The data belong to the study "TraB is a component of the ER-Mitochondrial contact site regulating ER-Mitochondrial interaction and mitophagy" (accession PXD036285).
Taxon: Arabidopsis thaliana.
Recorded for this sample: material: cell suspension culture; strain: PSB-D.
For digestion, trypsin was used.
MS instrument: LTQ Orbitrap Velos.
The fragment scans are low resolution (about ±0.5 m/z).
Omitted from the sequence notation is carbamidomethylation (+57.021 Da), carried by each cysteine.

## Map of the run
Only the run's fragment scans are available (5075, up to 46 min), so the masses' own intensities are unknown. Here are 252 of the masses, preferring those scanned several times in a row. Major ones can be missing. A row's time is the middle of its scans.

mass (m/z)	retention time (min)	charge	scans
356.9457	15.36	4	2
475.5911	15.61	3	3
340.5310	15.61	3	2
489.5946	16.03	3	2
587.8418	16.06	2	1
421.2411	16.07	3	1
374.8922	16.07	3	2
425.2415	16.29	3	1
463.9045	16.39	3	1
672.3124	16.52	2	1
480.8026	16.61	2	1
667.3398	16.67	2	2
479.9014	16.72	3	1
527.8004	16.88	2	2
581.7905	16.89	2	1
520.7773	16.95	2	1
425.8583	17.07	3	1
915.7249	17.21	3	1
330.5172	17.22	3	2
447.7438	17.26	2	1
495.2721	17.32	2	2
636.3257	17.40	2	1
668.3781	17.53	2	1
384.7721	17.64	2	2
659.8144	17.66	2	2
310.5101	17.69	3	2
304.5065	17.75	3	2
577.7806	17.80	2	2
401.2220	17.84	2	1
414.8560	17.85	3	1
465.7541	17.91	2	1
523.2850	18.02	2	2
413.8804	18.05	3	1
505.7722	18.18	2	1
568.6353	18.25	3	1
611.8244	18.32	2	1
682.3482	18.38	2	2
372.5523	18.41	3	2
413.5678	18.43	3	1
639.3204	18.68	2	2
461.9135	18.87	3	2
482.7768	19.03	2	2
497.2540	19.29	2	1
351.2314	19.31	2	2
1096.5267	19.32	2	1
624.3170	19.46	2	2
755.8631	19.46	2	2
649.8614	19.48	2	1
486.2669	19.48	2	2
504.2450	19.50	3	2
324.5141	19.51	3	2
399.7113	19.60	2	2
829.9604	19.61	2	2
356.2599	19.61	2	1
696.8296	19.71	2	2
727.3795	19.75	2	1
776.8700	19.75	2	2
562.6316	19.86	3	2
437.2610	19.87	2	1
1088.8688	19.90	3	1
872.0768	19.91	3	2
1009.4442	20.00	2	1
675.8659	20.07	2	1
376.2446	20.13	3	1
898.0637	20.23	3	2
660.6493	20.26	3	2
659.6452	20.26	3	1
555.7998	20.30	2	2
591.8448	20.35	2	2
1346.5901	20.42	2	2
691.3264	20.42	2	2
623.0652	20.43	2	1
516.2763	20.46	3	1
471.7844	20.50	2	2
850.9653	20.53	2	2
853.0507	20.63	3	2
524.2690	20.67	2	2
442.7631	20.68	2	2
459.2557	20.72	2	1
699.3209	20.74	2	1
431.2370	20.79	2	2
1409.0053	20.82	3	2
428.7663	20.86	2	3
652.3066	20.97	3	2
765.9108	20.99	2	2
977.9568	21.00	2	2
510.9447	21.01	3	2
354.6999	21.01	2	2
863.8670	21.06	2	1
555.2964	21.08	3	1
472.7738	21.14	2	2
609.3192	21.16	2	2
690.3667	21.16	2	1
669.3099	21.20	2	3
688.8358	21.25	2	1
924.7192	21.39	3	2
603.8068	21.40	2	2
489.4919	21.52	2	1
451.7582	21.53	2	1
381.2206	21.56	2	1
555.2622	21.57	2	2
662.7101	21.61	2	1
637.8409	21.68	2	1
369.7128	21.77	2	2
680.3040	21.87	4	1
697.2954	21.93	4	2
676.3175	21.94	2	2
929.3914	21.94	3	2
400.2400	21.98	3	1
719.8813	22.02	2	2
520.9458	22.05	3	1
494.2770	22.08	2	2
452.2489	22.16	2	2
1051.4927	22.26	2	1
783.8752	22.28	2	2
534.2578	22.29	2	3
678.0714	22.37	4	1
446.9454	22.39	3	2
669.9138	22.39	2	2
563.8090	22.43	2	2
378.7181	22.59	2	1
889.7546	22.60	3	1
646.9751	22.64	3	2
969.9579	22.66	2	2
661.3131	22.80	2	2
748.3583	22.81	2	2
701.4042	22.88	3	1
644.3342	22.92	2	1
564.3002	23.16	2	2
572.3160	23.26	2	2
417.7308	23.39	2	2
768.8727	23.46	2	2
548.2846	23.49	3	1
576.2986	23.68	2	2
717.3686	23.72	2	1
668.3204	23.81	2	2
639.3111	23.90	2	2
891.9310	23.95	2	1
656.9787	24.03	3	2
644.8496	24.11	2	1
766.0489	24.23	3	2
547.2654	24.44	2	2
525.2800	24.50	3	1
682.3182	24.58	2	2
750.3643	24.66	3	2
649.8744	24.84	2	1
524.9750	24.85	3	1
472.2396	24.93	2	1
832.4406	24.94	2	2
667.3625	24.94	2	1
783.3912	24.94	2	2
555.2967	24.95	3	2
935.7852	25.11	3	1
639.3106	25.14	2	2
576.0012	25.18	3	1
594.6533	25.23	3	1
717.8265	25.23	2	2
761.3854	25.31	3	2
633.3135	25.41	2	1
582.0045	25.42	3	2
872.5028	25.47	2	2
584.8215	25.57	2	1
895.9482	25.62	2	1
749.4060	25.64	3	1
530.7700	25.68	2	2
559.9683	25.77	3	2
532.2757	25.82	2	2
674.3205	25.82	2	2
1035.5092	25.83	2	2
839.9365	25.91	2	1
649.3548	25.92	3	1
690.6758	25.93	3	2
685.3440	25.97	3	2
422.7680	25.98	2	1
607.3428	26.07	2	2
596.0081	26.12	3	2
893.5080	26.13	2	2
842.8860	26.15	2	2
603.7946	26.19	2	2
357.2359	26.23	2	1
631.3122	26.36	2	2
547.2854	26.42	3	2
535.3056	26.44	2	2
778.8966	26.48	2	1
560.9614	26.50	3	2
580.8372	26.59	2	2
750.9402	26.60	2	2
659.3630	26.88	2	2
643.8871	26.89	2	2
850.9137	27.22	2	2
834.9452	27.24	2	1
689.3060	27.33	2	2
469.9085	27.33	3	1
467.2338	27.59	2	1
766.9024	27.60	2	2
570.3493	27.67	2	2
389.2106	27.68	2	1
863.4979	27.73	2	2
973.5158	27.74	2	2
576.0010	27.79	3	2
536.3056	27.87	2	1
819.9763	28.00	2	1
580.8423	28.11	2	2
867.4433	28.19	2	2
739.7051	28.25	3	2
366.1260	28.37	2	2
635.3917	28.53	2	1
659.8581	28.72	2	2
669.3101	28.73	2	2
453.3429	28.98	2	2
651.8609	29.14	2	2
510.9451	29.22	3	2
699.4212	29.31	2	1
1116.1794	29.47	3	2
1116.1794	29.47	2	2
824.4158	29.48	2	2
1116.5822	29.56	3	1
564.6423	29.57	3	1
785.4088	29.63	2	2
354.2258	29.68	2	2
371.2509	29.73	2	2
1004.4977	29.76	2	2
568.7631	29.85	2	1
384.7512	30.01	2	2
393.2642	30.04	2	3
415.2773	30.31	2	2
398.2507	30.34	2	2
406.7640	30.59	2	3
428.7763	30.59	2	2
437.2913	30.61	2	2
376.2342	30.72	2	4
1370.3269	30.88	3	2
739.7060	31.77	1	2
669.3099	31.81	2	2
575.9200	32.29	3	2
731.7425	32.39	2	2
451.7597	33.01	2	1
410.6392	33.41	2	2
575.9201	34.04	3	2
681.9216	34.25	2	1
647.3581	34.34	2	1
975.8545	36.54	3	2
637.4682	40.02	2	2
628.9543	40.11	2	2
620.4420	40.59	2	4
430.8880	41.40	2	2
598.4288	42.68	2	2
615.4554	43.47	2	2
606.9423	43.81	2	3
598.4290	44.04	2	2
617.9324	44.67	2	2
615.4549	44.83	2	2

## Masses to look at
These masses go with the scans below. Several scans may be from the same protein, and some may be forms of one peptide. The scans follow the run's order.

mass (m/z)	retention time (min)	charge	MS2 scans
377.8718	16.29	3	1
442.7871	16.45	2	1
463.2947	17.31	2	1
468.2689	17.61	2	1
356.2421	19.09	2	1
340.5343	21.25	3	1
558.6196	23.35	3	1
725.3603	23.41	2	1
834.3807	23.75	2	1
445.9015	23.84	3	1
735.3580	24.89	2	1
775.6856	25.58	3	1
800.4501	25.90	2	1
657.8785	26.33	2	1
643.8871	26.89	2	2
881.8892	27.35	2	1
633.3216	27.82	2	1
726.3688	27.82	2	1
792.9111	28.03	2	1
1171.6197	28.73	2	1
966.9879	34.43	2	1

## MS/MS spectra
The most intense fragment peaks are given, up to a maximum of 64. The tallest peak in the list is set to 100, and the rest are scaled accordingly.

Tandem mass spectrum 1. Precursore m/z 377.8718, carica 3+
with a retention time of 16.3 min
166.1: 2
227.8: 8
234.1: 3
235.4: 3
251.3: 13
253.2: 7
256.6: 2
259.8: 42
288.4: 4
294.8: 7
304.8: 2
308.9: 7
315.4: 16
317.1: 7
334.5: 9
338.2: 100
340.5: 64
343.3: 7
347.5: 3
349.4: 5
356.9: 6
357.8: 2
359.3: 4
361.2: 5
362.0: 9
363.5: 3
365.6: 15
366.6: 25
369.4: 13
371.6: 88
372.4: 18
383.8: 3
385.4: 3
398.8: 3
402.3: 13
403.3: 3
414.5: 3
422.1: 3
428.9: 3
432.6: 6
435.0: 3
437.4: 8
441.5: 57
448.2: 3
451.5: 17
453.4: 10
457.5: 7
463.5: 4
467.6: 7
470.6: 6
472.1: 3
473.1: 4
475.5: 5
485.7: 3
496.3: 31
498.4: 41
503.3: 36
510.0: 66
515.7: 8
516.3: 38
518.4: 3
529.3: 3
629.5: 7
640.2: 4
Best hit: IHDHINNLR 99%
Identified fragments: 338.2: a3; 510.0: y8^2; 340.5: y8^3; 441.5: y7^2; 516.3: y4; 503.3: b4; 315.4: y5^2; 365.6: b6^2; 251.3: b2; 402.3: y3; 629.5: y5; 383.8: y6^2; 403.3: y3 M+1

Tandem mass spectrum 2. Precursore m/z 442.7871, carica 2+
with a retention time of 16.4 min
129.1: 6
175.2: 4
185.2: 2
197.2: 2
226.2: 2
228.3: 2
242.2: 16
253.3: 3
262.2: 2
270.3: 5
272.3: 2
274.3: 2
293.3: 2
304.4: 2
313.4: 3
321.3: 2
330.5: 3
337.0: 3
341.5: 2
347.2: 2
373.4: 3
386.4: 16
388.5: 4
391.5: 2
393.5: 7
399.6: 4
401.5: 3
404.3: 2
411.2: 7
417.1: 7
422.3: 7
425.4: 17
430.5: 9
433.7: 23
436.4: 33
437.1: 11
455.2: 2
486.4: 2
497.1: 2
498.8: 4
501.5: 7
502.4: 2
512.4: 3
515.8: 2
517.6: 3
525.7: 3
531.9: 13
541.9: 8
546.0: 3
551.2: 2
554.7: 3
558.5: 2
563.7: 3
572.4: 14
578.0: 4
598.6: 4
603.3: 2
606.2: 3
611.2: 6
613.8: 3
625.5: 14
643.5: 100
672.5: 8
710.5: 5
Best hit: LKAAQVVR 99%
Identified fragments: 643.5: y6; 433.7: precursor-H2O^2; 242.2: b2; 386.4: y7^2; 572.4: y5; 501.5: y4; 710.5: b7; 175.2: y1; 373.4: y3; 512.4: b5; 313.4: b3; 502.4: y4 M+1; 274.3: y2

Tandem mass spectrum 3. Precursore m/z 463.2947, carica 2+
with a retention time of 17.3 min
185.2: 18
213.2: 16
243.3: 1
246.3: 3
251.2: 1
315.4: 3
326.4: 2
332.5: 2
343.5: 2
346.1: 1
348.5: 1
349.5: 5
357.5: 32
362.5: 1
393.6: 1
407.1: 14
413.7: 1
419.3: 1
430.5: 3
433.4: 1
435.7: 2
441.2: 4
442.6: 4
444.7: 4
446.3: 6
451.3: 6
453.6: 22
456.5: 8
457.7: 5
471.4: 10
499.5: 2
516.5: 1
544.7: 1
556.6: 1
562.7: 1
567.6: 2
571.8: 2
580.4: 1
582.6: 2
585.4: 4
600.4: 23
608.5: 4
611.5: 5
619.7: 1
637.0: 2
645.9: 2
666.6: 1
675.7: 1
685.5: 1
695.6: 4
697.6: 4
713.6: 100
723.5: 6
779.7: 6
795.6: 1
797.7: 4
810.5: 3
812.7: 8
Best hit: IVIEAKPR 60%
Identified fragments: 713.6: y6; 357.5: y6^2; 600.4: y5; 185.2: a2; 213.2: b2; 407.1: y7^2; 471.4: y4; 812.7: y7; 695.6: y6-H2O; 326.4: b3

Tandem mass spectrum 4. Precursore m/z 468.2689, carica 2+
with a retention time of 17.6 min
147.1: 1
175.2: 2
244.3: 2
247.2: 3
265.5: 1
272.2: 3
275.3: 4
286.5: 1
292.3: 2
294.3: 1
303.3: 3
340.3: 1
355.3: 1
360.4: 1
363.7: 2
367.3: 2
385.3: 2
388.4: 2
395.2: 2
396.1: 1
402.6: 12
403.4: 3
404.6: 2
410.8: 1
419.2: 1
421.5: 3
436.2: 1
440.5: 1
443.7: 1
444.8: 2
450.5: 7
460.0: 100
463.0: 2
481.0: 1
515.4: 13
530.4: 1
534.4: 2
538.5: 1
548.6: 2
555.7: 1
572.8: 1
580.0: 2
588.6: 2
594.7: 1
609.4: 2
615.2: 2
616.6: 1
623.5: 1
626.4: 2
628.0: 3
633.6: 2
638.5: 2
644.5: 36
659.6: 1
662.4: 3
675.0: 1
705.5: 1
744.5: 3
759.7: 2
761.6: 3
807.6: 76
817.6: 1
Best hit: KYELVQR 99%
Identified fragments: 807.6: y6; 644.5: y5; 515.4: y4; 402.6: y3; 275.3: b2-NH3; 761.6: b6; 744.5: b6-NH3; 303.3: y2; 421.5: b3; 534.4: b4; 633.6: b5; 292.3: b2

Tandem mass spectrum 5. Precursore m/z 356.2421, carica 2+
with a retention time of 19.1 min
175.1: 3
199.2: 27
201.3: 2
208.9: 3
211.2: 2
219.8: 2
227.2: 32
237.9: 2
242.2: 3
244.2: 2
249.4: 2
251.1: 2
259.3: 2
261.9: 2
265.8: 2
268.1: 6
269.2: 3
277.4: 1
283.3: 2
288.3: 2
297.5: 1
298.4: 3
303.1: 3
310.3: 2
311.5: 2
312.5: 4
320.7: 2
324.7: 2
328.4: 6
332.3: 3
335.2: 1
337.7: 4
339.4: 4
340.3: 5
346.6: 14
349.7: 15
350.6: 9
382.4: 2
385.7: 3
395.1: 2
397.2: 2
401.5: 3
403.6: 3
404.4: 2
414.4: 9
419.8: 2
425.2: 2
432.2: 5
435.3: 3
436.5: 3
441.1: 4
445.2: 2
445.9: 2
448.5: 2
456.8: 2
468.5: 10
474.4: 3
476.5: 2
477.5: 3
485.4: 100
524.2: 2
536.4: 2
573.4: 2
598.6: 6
Best hit: unidentified

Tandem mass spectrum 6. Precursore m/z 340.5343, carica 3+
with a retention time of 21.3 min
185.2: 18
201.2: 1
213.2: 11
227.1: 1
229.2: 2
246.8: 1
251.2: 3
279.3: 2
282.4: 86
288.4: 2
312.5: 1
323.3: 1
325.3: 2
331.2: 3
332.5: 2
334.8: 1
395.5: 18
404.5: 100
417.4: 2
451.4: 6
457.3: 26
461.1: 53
Best hit: VIEDFKLR 98%
Identified fragments: 404.5: y6^2; 282.4: y4^2; 461.1: y7^2; 457.3: b4; 185.2: a2; 395.5: y6-H2O^2; 213.2: b2; 288.4: y2; 229.2: b4^2

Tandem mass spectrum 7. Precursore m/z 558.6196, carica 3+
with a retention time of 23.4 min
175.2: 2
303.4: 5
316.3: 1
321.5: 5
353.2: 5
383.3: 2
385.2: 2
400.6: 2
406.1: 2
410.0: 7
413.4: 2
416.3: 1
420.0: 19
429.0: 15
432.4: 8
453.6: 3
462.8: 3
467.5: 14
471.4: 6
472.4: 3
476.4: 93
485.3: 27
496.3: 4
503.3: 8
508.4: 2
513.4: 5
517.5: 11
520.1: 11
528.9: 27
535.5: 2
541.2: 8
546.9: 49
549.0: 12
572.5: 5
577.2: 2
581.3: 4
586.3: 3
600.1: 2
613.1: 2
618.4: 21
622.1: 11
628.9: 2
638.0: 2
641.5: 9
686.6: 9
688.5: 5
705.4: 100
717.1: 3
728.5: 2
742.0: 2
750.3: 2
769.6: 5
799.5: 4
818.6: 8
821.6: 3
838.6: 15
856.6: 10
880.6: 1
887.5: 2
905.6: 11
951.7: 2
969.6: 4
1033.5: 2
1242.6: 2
Best hit: KKPLSSSEQGEAEQR 99%
Identified fragments: 467.5: b4; 622.1: b12^2; 517.5: y9^2; 686.6: b13^2; 641.5: b6; 503.3: y4; 432.4: y3; 303.4: y2; 321.5: b6^2; 799.5: y7-H2O; 586.3: b11^2; 613.1: b12-H2O^2; 1033.5: y9; 175.2: y1; 728.5: b7

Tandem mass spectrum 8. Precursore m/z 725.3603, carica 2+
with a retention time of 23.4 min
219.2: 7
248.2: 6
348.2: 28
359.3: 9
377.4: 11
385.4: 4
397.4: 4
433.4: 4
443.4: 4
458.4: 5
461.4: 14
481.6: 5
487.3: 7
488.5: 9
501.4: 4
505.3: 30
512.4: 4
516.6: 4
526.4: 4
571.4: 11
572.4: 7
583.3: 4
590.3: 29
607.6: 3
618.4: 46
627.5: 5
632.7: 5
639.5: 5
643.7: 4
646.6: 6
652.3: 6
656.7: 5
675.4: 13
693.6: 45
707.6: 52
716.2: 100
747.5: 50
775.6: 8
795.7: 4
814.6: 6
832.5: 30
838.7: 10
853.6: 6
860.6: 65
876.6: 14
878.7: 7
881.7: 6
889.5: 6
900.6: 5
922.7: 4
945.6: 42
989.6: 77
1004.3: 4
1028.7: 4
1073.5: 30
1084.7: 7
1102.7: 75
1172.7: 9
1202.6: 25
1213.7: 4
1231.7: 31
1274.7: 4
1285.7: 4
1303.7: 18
Best hit: M(+15.99)AELELELQETK 99%
Identified fragments: 716.2: precursor-H2O^2; 989.6: y8; 1102.7: y9; 860.6: y7; 747.5: y6; 618.4: y5; 945.6: b8; 1231.7: y10; 1073.5: b9; 832.5: b7; 505.3: y4; 590.3: b5; 348.2: b3; 1202.6: b10; 1303.7: b11; 461.4: b4; 675.4: a6; 377.4: y3; 359.3: y3-H2O; 487.3: y4-H2O; 219.2: b2; 1084.7: y9-H2O; 814.6: b7-H2O; 248.2: y2; 1213.7: y10-H2O; 433.4: a4; 443.4: b4-H2O

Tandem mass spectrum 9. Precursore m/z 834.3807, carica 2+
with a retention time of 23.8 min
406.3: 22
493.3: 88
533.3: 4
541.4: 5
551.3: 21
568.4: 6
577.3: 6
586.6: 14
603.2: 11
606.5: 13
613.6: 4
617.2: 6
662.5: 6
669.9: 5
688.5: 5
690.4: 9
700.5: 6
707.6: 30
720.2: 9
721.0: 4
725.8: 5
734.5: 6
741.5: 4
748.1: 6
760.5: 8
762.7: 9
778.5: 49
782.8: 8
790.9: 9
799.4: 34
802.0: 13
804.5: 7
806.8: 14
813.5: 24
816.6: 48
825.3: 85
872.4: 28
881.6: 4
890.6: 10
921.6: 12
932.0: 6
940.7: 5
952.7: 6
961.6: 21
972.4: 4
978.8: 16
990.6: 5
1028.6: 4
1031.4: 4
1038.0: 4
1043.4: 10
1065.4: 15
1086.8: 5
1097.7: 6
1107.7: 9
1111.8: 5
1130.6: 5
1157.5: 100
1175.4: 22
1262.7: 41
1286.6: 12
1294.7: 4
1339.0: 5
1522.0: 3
Best hit: (+42.01)-ASESDASSIATLSCAR 99%
Identified fragments: 1157.5: b12-H2O; 493.3: y4; 825.3: precursor-H2O^2; 778.5: y7; 1262.7: b13; 707.6: y6; 872.4: b9-H2O; 406.3: y3; 961.6: b10; 978.8: y9; 1065.4: y10; 606.5: y5; 603.2: b6; 890.6: b9; 690.4: b7; 760.5: y7-H2O; 662.5: a7; 734.5: y14^2; 669.9: y13^2; 533.3: y10^2

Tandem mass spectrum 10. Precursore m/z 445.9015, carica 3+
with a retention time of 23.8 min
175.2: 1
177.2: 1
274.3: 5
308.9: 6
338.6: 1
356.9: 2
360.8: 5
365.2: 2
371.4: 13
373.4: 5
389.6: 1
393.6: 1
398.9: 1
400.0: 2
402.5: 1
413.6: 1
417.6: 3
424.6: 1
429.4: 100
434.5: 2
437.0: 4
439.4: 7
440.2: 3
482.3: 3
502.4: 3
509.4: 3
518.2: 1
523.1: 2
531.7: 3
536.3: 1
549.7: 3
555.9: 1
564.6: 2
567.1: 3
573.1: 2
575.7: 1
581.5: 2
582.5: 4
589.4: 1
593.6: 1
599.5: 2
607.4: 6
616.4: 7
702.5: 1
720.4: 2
Best hit: TAAYEALNEVVR 99%
Identified fragments: 616.4: y5; 607.4: b6; 274.3: y2; 360.8: b7^2; 373.4: y3; 582.5: y10^2; 482.3: b9^2; 502.4: y4; 720.4: b7; 599.5: y5-NH3

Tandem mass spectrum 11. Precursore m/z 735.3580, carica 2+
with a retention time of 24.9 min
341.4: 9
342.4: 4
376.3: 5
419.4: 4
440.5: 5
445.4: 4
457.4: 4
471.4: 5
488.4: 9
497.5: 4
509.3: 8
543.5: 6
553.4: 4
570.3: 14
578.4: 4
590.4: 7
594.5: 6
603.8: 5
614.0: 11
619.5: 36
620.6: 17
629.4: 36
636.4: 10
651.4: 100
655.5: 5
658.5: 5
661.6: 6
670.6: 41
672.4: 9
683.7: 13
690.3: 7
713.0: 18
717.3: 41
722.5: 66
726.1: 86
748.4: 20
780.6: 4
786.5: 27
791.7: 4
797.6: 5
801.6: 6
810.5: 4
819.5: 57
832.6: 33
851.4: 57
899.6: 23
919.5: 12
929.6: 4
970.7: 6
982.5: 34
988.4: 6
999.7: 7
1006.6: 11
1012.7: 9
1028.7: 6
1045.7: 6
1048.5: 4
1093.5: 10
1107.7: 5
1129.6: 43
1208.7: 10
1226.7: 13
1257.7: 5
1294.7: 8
Best hit: VLQFMEAPEYSR 99%
Identified fragments: 651.4: y5; 726.1: precursor-H2O^2; 722.5: y6; 819.5: b7; 851.4: y7; 1129.6: y9; 619.5: b5; 629.4: y10^2; 982.5: y8; 899.6: b8-NH3; 748.4: b6; 620.6: b5 M+1; 1208.7: b10; 488.4: b4; 341.4: b3; 801.6: b7-H2O; 1045.7: b9; 471.4: b4-NH3; 1257.7: y10

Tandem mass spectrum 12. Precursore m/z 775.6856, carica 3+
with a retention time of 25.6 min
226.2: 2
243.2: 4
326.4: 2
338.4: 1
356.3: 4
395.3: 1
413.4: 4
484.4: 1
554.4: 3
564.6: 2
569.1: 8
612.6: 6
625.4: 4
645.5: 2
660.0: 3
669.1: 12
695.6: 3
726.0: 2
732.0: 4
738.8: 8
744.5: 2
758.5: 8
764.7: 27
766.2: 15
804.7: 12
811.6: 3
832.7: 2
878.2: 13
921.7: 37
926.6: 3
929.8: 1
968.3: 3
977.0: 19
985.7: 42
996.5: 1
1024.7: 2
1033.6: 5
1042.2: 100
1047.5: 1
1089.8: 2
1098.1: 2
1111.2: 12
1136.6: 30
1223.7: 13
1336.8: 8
Best hit: NQLQSFMSFDTEDHLGAEQK 99%
Identified fragments: 1042.2: y18^2; 985.7: y17^2; 921.7: y16^2; 878.2: y15^2; 804.7: y14^2; 738.8: y13^2; 356.3: b3; 243.2: b2; 695.6: y12^2; 554.4: b5-NH3

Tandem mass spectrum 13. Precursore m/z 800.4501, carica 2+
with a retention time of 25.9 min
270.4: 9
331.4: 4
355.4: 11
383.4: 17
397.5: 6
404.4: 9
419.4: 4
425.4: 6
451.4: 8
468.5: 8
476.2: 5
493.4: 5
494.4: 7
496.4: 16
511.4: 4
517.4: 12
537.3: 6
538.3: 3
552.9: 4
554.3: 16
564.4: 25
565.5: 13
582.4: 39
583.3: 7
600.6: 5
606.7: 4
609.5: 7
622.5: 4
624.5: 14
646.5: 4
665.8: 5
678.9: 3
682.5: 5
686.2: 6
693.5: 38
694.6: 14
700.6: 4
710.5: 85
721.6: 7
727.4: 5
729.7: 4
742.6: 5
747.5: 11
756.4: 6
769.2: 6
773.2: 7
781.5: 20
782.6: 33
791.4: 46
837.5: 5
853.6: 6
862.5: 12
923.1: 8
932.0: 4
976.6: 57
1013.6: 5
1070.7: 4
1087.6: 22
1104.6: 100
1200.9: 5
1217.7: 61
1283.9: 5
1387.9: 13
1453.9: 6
Best hit: VLGLIQNDTELSGLK 99%
Identified fragments: 1104.6: y10; 1217.7: y11; 976.6: y9; 791.4: precursor-H2O^2; 1087.6: y10-NH3; 383.4: b4; 496.4: b5; 624.5: b6; 1387.9: y13; 862.5: y8; 517.4: y5; 355.4: a4; 747.5: y7; 270.4: b3; 404.4: y4; 468.5: a5; 721.6: b7-NH3; 609.5: y11^2; 853.6: b8; 1453.9: b14; 552.9: y10^2; 646.5: y6

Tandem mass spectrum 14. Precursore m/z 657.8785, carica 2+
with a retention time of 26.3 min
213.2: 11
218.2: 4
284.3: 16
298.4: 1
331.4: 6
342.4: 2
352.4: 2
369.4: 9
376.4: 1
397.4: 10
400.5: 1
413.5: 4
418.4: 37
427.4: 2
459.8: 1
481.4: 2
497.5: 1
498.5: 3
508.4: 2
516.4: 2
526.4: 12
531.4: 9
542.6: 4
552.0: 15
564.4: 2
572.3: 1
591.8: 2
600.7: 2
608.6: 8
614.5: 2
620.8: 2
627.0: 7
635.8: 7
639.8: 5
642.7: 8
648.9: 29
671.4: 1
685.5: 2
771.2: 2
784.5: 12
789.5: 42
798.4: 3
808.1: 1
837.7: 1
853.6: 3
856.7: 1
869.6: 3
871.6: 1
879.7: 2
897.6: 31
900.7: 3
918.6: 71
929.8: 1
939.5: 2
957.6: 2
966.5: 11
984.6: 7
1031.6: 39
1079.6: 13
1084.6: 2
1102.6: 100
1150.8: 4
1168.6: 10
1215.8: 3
Best hit: VLALEEELSIAK 99%
Identified fragments: 1102.6: y10; 918.6: y8; 789.5: y7; 1031.6: y9; 418.4: y4; 897.6: b8; 648.9: precursor-H2O^2; 284.3: b3; 552.0: y10^2; 1079.6: b10-H2O; 526.4: b5; 784.5: b7; 213.2: b2; 966.5: b9-H2O; 1168.6: b11; 397.4: b4; 531.4: y5; 369.4: a4; 608.6: y11^2; 984.6: b9; 331.4: y3; 218.2: y2; 1150.8: b11-H2O; 900.7: y8-H2O; 1215.8: y11; 498.5: a5; 869.6: a8; 879.7: b8-H2O; 508.4: b5-H2O

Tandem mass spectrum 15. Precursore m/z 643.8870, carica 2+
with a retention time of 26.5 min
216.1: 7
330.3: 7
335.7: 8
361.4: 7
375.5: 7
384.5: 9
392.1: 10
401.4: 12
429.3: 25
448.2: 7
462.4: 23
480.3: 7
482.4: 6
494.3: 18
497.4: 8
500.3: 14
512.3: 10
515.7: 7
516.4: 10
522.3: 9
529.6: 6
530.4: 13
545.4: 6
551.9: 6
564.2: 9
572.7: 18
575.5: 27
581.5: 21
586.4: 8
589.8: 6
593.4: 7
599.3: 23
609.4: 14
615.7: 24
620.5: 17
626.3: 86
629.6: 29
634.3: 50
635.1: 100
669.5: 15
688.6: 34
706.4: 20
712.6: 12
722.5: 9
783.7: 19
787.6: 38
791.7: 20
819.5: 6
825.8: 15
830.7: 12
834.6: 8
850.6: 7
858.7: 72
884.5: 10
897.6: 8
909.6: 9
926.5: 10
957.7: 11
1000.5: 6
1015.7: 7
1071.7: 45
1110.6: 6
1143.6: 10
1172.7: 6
Best hit: SQNVAVLLTTLK 99%
Identified fragments: 635.1: precursor-H2O^2; 858.7: y8; 1071.7: y10; 787.6: y7; 688.6: y6; 575.5: y5; 429.3: b4; 462.4: y4; 581.5: b6-H2O; 500.3: b5; 712.6: b7; 957.7: y9; 909.6: b9-NH3; 330.3: b3; 361.4: y3; 216.1: b2; 482.4: b5-H2O

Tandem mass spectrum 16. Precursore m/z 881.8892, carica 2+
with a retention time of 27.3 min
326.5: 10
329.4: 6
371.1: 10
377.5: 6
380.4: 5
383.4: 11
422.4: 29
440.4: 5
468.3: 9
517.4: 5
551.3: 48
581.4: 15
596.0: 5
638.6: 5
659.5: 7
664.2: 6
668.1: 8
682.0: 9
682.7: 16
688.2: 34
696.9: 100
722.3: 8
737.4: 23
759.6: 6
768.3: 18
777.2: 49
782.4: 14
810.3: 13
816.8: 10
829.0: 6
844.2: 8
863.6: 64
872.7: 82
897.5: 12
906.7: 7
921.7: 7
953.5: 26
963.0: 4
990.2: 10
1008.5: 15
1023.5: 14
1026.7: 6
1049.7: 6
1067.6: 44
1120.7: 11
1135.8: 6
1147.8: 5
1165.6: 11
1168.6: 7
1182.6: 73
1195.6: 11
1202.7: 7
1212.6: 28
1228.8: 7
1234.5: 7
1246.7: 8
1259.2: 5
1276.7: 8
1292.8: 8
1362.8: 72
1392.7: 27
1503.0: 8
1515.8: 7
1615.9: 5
Best hit: (-17.03)-QVCPLDNSEWEFQK 99%
Identified fragments: 696.9: y11^2; 872.7: precursor-H2O^2; 1182.6: y9; 777.2: y12^2; 551.3: y4; 1067.6: y8; 422.4: y3; 1212.6: b10; 1392.7: y11; 953.5: y7; 737.4: y5; 581.4: b5; 1008.5: b9-H2O; 782.4: a7; 897.5: b8; 1165.6: y9-NH3; 1195.6: b10-NH3; 371.1: b3; 468.3: b4; 1026.7: b9; 1049.7: y8-H2O; 440.4: a4

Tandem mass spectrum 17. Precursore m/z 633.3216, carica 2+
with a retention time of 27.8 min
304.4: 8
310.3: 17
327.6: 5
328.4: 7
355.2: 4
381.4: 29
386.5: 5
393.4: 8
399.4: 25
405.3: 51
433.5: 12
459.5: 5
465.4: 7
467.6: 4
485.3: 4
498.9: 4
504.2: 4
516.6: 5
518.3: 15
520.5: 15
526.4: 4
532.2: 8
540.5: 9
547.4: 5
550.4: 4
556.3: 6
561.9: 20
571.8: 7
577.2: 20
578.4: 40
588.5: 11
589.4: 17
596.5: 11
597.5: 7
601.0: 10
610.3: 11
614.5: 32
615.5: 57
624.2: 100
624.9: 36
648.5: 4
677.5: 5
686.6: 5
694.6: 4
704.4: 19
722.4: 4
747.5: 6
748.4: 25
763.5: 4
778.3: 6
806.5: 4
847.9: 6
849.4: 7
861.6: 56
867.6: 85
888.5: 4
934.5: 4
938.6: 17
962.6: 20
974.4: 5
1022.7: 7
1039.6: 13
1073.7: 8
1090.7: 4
Best hit: (+42.01)-AITAYDALTER 99%
Identified fragments: 624.2: precursor-H2O^2; 867.6: y7; 861.6: b8; 405.3: y3; 381.4: b4-H2O; 748.4: b7; 399.4: b4; 577.2: y10^2; 962.6: b9; 704.4: y6; 938.6: y8; 589.4: y5; 310.3: b3-H2O; 520.5: y9^2; 518.3: y4; 1039.6: y9; 328.4: b3; 677.5: b6; 934.5: a9

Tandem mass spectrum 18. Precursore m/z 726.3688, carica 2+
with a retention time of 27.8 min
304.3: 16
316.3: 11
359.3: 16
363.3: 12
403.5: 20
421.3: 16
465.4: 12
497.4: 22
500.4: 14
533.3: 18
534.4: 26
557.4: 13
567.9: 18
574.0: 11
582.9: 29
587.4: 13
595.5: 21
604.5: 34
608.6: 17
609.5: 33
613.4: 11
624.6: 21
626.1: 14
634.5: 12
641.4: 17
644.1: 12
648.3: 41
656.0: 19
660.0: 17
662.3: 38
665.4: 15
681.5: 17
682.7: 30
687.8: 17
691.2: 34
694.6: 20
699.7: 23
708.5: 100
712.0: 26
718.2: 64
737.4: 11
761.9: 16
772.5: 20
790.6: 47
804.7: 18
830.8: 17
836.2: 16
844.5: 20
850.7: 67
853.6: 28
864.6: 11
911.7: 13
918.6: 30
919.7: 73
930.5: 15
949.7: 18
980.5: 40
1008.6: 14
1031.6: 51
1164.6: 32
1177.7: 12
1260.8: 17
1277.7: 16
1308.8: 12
Best hit: SFSVIQAACEALR 99%
Identified fragments: 1031.6: y9; 790.6: y7; 648.3: y5; 662.3: b6; 609.5: y11^2; 1164.6: b11; 918.6: y8; 534.4: b5; 772.5: y7-H2O; 804.7: b8; 421.3: b4; 1277.7: b12; 359.3: y3; 304.3: b3-H2O

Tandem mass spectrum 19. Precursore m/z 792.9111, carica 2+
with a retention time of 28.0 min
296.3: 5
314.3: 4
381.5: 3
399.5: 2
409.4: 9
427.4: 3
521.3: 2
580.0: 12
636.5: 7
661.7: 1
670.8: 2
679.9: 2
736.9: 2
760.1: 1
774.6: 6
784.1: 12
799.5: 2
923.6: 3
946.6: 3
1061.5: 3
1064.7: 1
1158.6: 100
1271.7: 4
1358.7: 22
Best hit: LLSLPDFYDSSISK 99%
Identified fragments: 1158.6: y10; 1358.7: y12; 784.1: precursor-H2O^2; 580.0: y10^2; 409.4: b4-H2O; 296.3: b3-H2O; 1271.7: y11; 314.3: b3; 1061.5: y9; 946.6: y8; 427.4: b4; 679.9: y12^2; 399.5: a4; 521.3: y5; 1064.7: b9

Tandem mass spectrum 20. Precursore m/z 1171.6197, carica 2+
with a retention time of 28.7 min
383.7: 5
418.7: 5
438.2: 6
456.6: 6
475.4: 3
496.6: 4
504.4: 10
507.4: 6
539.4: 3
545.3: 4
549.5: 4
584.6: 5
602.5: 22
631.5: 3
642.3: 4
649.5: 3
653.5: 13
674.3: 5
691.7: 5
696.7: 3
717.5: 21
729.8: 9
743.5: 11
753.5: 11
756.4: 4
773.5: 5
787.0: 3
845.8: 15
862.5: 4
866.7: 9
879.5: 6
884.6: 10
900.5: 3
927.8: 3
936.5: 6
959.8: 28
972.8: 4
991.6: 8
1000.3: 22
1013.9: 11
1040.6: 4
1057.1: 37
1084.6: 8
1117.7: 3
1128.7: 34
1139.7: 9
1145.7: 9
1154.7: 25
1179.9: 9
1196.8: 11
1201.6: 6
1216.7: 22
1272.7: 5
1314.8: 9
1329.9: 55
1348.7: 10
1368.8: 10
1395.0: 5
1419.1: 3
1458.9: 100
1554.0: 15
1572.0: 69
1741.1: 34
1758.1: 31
Best hit: TELQLWLENSAVLKDELQGR 99%
Identified fragments: 1458.9: y13; 1572.0: y14; 1329.9: y12; 1057.1: y18^2; 1741.1: b15; 1128.7: y10; 1758.1: y15; 1000.3: y17^2; 602.5: y5; 717.5: y6; 1554.0: y14-H2O; 753.5: b6-H2O; 1196.8: b10-H2O; 743.5: a6; 884.6: b7; 866.7: b7-H2O; 1084.6: b19^2; 584.6: y5-H2O; 1040.6: y9-NH3

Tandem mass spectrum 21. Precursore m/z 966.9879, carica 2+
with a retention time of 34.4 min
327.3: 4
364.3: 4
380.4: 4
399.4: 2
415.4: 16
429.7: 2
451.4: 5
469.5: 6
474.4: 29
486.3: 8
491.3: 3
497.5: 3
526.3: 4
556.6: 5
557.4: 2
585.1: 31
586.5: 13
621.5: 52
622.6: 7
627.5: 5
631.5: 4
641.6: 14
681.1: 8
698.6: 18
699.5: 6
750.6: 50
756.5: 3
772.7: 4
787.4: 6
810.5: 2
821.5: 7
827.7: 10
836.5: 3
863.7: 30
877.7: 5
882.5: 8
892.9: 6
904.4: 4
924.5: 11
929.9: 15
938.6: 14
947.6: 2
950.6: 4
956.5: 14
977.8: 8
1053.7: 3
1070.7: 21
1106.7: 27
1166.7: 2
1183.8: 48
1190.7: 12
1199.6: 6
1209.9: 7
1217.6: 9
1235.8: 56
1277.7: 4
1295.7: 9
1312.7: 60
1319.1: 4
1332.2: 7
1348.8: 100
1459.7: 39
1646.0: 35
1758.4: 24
Best hit: ADIDAVLEENLEFWLR 99%
Identified fragments: 1348.8: y10; 1312.7: b12; 1235.8: y9; 621.5: y4; 750.6: y5; 1183.8: b11; 1459.7: b13; 1646.0: b14; 585.1: b6; 863.7: y6; 474.4: y3; 1106.7: y8; 1070.7: b10; 698.6: b7; 415.4: b4; 956.5: b9; 938.6: b9-H2O; 827.7: b8; 1295.7: b12-NH3; 1217.6: y9-H2O; 977.8: y7; 486.3: b5; 622.6: y4 M+1; 699.5: b7 M+1; 1053.7: b10-NH3; 810.5: b8-NH3; 1166.7: b11-NH3

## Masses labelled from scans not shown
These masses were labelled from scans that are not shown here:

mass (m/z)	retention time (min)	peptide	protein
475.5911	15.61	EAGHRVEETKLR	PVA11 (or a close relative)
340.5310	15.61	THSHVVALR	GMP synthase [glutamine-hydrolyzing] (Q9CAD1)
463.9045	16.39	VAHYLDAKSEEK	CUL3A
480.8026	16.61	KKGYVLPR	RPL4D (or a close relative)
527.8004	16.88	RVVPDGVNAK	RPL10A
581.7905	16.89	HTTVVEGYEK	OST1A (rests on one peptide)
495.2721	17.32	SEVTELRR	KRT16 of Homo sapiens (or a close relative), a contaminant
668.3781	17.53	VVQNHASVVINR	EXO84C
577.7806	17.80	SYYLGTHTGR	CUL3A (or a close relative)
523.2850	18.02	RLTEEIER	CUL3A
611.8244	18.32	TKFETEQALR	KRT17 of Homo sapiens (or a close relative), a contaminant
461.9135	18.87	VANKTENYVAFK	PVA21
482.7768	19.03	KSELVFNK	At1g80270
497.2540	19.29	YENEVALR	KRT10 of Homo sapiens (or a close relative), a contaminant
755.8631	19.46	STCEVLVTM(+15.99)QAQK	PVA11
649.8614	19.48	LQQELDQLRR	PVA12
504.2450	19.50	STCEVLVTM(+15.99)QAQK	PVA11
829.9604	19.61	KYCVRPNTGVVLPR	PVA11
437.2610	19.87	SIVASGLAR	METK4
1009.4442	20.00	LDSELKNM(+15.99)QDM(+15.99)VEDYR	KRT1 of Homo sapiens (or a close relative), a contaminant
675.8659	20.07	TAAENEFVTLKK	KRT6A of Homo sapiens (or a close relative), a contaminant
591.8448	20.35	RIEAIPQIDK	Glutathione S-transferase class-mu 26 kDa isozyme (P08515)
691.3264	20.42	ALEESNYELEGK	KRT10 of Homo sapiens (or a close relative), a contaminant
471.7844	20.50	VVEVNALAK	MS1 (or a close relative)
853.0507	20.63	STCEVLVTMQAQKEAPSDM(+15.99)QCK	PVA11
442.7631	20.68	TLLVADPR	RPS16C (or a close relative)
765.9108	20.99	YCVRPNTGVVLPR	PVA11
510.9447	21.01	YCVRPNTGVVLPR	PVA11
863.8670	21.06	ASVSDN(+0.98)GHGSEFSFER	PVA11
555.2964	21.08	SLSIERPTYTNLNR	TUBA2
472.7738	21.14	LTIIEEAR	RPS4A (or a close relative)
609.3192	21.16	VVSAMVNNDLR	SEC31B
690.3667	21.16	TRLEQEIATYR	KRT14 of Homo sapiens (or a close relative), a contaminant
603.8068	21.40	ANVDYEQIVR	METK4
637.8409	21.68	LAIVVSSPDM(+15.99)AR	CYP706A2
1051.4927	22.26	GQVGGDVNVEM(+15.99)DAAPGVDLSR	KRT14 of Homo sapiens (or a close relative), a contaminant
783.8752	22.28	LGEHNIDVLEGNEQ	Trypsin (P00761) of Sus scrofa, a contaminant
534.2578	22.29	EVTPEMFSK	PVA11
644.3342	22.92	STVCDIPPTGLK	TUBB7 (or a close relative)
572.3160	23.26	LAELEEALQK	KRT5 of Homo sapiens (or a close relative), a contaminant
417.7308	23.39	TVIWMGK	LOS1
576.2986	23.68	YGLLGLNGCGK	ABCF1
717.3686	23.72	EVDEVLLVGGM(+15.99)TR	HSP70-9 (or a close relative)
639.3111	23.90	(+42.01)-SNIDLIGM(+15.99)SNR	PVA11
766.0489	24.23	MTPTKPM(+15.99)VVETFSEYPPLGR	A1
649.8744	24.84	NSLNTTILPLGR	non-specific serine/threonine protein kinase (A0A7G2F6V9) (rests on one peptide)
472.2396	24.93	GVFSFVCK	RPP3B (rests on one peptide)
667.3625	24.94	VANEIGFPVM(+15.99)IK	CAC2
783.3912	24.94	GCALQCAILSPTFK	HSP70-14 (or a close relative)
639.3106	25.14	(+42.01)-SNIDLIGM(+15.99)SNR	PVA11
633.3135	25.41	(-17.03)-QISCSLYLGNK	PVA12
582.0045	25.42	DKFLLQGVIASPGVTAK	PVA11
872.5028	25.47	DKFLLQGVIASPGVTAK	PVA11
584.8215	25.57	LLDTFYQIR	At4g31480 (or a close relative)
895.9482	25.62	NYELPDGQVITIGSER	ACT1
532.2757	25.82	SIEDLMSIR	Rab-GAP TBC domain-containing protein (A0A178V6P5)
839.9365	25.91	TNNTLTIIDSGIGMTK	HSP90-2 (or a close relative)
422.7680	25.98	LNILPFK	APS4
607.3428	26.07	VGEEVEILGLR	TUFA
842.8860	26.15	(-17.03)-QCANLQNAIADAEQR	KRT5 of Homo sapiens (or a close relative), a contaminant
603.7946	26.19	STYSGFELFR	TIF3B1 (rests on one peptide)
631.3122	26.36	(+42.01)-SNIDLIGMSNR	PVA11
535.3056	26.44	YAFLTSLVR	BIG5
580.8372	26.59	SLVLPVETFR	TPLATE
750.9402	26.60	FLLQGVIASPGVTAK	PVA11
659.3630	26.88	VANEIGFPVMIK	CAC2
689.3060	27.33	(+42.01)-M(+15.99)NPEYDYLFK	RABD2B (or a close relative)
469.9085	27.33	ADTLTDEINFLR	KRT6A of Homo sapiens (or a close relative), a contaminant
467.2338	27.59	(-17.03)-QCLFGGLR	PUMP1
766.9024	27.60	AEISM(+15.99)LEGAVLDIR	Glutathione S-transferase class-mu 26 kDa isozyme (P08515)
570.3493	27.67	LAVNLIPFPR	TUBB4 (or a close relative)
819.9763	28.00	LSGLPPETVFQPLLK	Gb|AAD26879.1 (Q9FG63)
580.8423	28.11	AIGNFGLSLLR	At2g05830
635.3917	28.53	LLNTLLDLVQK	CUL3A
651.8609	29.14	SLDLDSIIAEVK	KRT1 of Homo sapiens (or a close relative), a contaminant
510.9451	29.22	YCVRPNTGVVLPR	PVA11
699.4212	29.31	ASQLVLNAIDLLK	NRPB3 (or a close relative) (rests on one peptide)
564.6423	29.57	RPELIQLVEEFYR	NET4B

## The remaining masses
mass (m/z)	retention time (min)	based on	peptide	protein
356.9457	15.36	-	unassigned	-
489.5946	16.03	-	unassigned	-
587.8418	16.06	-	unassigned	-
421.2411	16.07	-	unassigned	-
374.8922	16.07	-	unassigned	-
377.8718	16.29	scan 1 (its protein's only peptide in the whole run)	IHDHINNLR	At2g28450 (rests on one peptide)
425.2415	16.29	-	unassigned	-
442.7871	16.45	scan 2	LKAAQVVR	ABCE2
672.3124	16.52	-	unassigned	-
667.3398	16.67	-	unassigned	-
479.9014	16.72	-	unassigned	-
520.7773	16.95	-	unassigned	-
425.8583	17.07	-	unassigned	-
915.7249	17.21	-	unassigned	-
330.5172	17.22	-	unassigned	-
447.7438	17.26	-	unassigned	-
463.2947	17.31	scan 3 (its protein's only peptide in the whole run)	IVIEAKPR (uncertain)	NAC086 (or a close relative), if the peptide is right (rests on one peptide)
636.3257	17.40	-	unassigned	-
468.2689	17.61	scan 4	KYELVQR	KPNB1
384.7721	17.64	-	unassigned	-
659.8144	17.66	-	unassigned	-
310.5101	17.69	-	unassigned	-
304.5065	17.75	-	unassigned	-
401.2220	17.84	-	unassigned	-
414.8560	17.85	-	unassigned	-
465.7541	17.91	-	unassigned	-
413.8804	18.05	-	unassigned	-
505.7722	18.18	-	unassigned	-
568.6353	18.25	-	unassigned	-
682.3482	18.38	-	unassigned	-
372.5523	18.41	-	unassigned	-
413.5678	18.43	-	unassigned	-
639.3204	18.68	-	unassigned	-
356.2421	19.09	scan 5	unassigned	-
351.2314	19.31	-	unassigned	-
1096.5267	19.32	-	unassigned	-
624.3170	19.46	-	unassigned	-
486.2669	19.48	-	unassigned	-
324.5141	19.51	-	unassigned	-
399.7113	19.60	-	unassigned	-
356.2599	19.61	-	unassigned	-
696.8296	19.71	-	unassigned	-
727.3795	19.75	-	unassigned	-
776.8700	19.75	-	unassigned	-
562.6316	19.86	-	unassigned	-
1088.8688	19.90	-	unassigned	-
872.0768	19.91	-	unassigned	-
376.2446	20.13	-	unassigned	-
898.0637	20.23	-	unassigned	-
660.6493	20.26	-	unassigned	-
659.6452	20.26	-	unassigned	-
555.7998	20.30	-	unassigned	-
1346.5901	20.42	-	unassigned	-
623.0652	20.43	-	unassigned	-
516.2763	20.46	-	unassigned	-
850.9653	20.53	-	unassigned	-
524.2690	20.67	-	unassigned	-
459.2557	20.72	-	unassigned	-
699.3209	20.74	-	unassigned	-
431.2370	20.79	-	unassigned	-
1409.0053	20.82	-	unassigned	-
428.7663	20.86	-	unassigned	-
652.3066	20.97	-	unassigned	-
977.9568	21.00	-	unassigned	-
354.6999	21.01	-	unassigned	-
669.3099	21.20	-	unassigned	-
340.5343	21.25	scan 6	VIEDFKLR	PVA13
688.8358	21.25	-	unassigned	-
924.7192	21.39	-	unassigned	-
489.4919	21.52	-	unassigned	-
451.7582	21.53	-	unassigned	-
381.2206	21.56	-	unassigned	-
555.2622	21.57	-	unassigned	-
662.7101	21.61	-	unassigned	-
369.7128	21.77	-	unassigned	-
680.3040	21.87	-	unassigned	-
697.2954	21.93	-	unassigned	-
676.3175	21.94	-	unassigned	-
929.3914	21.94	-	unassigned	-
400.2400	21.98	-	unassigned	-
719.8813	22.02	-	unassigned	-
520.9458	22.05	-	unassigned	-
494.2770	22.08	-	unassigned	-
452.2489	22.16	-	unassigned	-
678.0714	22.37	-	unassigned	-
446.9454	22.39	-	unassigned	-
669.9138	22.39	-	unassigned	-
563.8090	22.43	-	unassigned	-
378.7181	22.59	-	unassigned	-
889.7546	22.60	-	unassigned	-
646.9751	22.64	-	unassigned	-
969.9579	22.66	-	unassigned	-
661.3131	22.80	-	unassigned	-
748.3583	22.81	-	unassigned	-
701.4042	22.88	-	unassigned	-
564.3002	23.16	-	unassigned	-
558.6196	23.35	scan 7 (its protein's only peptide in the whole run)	KKPLSSSEQGEAEQR	Uncharacterized protein At5g06430 (Q67XM4) (rests on one peptide)
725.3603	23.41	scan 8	M(+15.99)AELELELQETK	NET4B
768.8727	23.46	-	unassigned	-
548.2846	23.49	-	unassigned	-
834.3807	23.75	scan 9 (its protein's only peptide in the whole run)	(+42.01)-ASESDASSIATLSCAR	MAP1A (rests on one peptide)
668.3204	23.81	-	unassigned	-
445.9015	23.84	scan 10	TAAYEALNEVVR	KPNB1
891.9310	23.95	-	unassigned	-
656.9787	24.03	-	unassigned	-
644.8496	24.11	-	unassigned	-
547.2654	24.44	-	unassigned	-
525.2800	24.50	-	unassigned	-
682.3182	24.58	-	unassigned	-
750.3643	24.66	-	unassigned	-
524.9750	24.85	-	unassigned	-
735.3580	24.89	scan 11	VLQFMEAPEYSR	GET3C
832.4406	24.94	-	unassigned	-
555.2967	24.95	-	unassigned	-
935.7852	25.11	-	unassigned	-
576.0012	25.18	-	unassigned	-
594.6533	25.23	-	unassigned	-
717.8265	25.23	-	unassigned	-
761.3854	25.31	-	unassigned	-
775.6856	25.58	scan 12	NQLQSFMSFDTEDHLGAEQK	NET4B
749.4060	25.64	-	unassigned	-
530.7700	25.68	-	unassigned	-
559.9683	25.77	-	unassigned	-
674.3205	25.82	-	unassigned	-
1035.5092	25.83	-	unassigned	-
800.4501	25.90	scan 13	VLGLIQNDTELSGLK	GET3C
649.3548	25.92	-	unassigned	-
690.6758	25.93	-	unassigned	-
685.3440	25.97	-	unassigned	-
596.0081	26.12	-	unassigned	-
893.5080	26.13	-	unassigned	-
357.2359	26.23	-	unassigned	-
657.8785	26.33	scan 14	VLALEEELSIAK	NET4B
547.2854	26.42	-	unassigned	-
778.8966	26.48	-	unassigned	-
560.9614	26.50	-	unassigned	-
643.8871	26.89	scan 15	SQNVAVLLTTLK	FH10
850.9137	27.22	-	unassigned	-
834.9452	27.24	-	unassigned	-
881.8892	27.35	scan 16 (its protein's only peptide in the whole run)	(-17.03)-QVCPLDNSEWEFQK	RBX1A (rests on one peptide)
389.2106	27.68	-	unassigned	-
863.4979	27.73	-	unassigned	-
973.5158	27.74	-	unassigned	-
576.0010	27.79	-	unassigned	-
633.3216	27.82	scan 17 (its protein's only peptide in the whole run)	(+42.01)-AITAYDALTER	At2g01810 (rests on one peptide)
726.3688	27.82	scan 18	SFSVIQAACEALR	FH10
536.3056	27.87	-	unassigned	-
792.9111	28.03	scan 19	LLSLPDFYDSSISK	GET3C
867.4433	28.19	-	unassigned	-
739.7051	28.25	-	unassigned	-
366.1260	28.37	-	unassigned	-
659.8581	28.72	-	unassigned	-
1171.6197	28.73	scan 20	TELQLWLENSAVLKDELQGR	NET2A
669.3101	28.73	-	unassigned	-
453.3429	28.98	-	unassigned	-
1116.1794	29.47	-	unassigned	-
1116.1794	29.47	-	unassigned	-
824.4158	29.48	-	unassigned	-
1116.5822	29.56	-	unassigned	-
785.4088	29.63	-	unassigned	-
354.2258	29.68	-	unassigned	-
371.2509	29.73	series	probably an ethoxylated polymer, in a series 44.026 Da apart in neutral mass	-
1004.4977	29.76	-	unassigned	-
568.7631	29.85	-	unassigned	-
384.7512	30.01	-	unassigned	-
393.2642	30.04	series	probably an ethoxylated polymer, in a series 44.026 Da apart in neutral mass	-
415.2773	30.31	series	probably an ethoxylated polymer, in a series 44.026 Da apart in neutral mass	-
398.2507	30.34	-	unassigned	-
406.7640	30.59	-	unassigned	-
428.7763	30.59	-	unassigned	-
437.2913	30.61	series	probably an ethoxylated polymer, in a series 44.026 Da apart in neutral mass	-
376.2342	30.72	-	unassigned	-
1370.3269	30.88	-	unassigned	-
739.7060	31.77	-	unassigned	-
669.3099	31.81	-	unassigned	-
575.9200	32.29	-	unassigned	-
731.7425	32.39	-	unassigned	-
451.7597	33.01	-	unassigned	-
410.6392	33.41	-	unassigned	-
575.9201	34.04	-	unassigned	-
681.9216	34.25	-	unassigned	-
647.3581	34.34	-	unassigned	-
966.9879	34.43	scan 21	ADIDAVLEENLEFWLR	NET2A
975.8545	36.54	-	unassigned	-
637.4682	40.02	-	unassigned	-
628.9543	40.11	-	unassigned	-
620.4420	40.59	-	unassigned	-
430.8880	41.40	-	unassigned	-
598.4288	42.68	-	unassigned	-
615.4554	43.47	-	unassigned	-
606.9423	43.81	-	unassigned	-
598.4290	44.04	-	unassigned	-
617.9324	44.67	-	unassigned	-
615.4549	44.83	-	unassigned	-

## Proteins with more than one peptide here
- Scans 4 and 10: 2 peptides of Importin subunit beta-1 (KPNB1, Q9FJD4). These scans cover residues 75-81 and 524-535 of its 870 residues.
- Scans 8, 12 and 14: 3 peptides of Protein NETWORKED 4B (NET4B, Q84VY2). These scans cover residues 166-177, 225-244 and 262-273 of its 517 residues.
- Scans 11, 13 and 19: 3 peptides of ATPase GET3C (GET3C, Q5XF80). These scans cover residues 198-209, 226-239 and 351-365 of its 391 residues.
- Scans 15 and 18: 2 peptides of Formin-like protein 10 (FH10, Q9SRR2). These scans cover residues 533-544 and 633-645 of its 841 residues.
- Scans 20 and 21: 2 peptides of Protein NETWORKED 2A (NET2A, P0DMS1). These scans cover residues 702-717 and 777-796 of its 947 residues.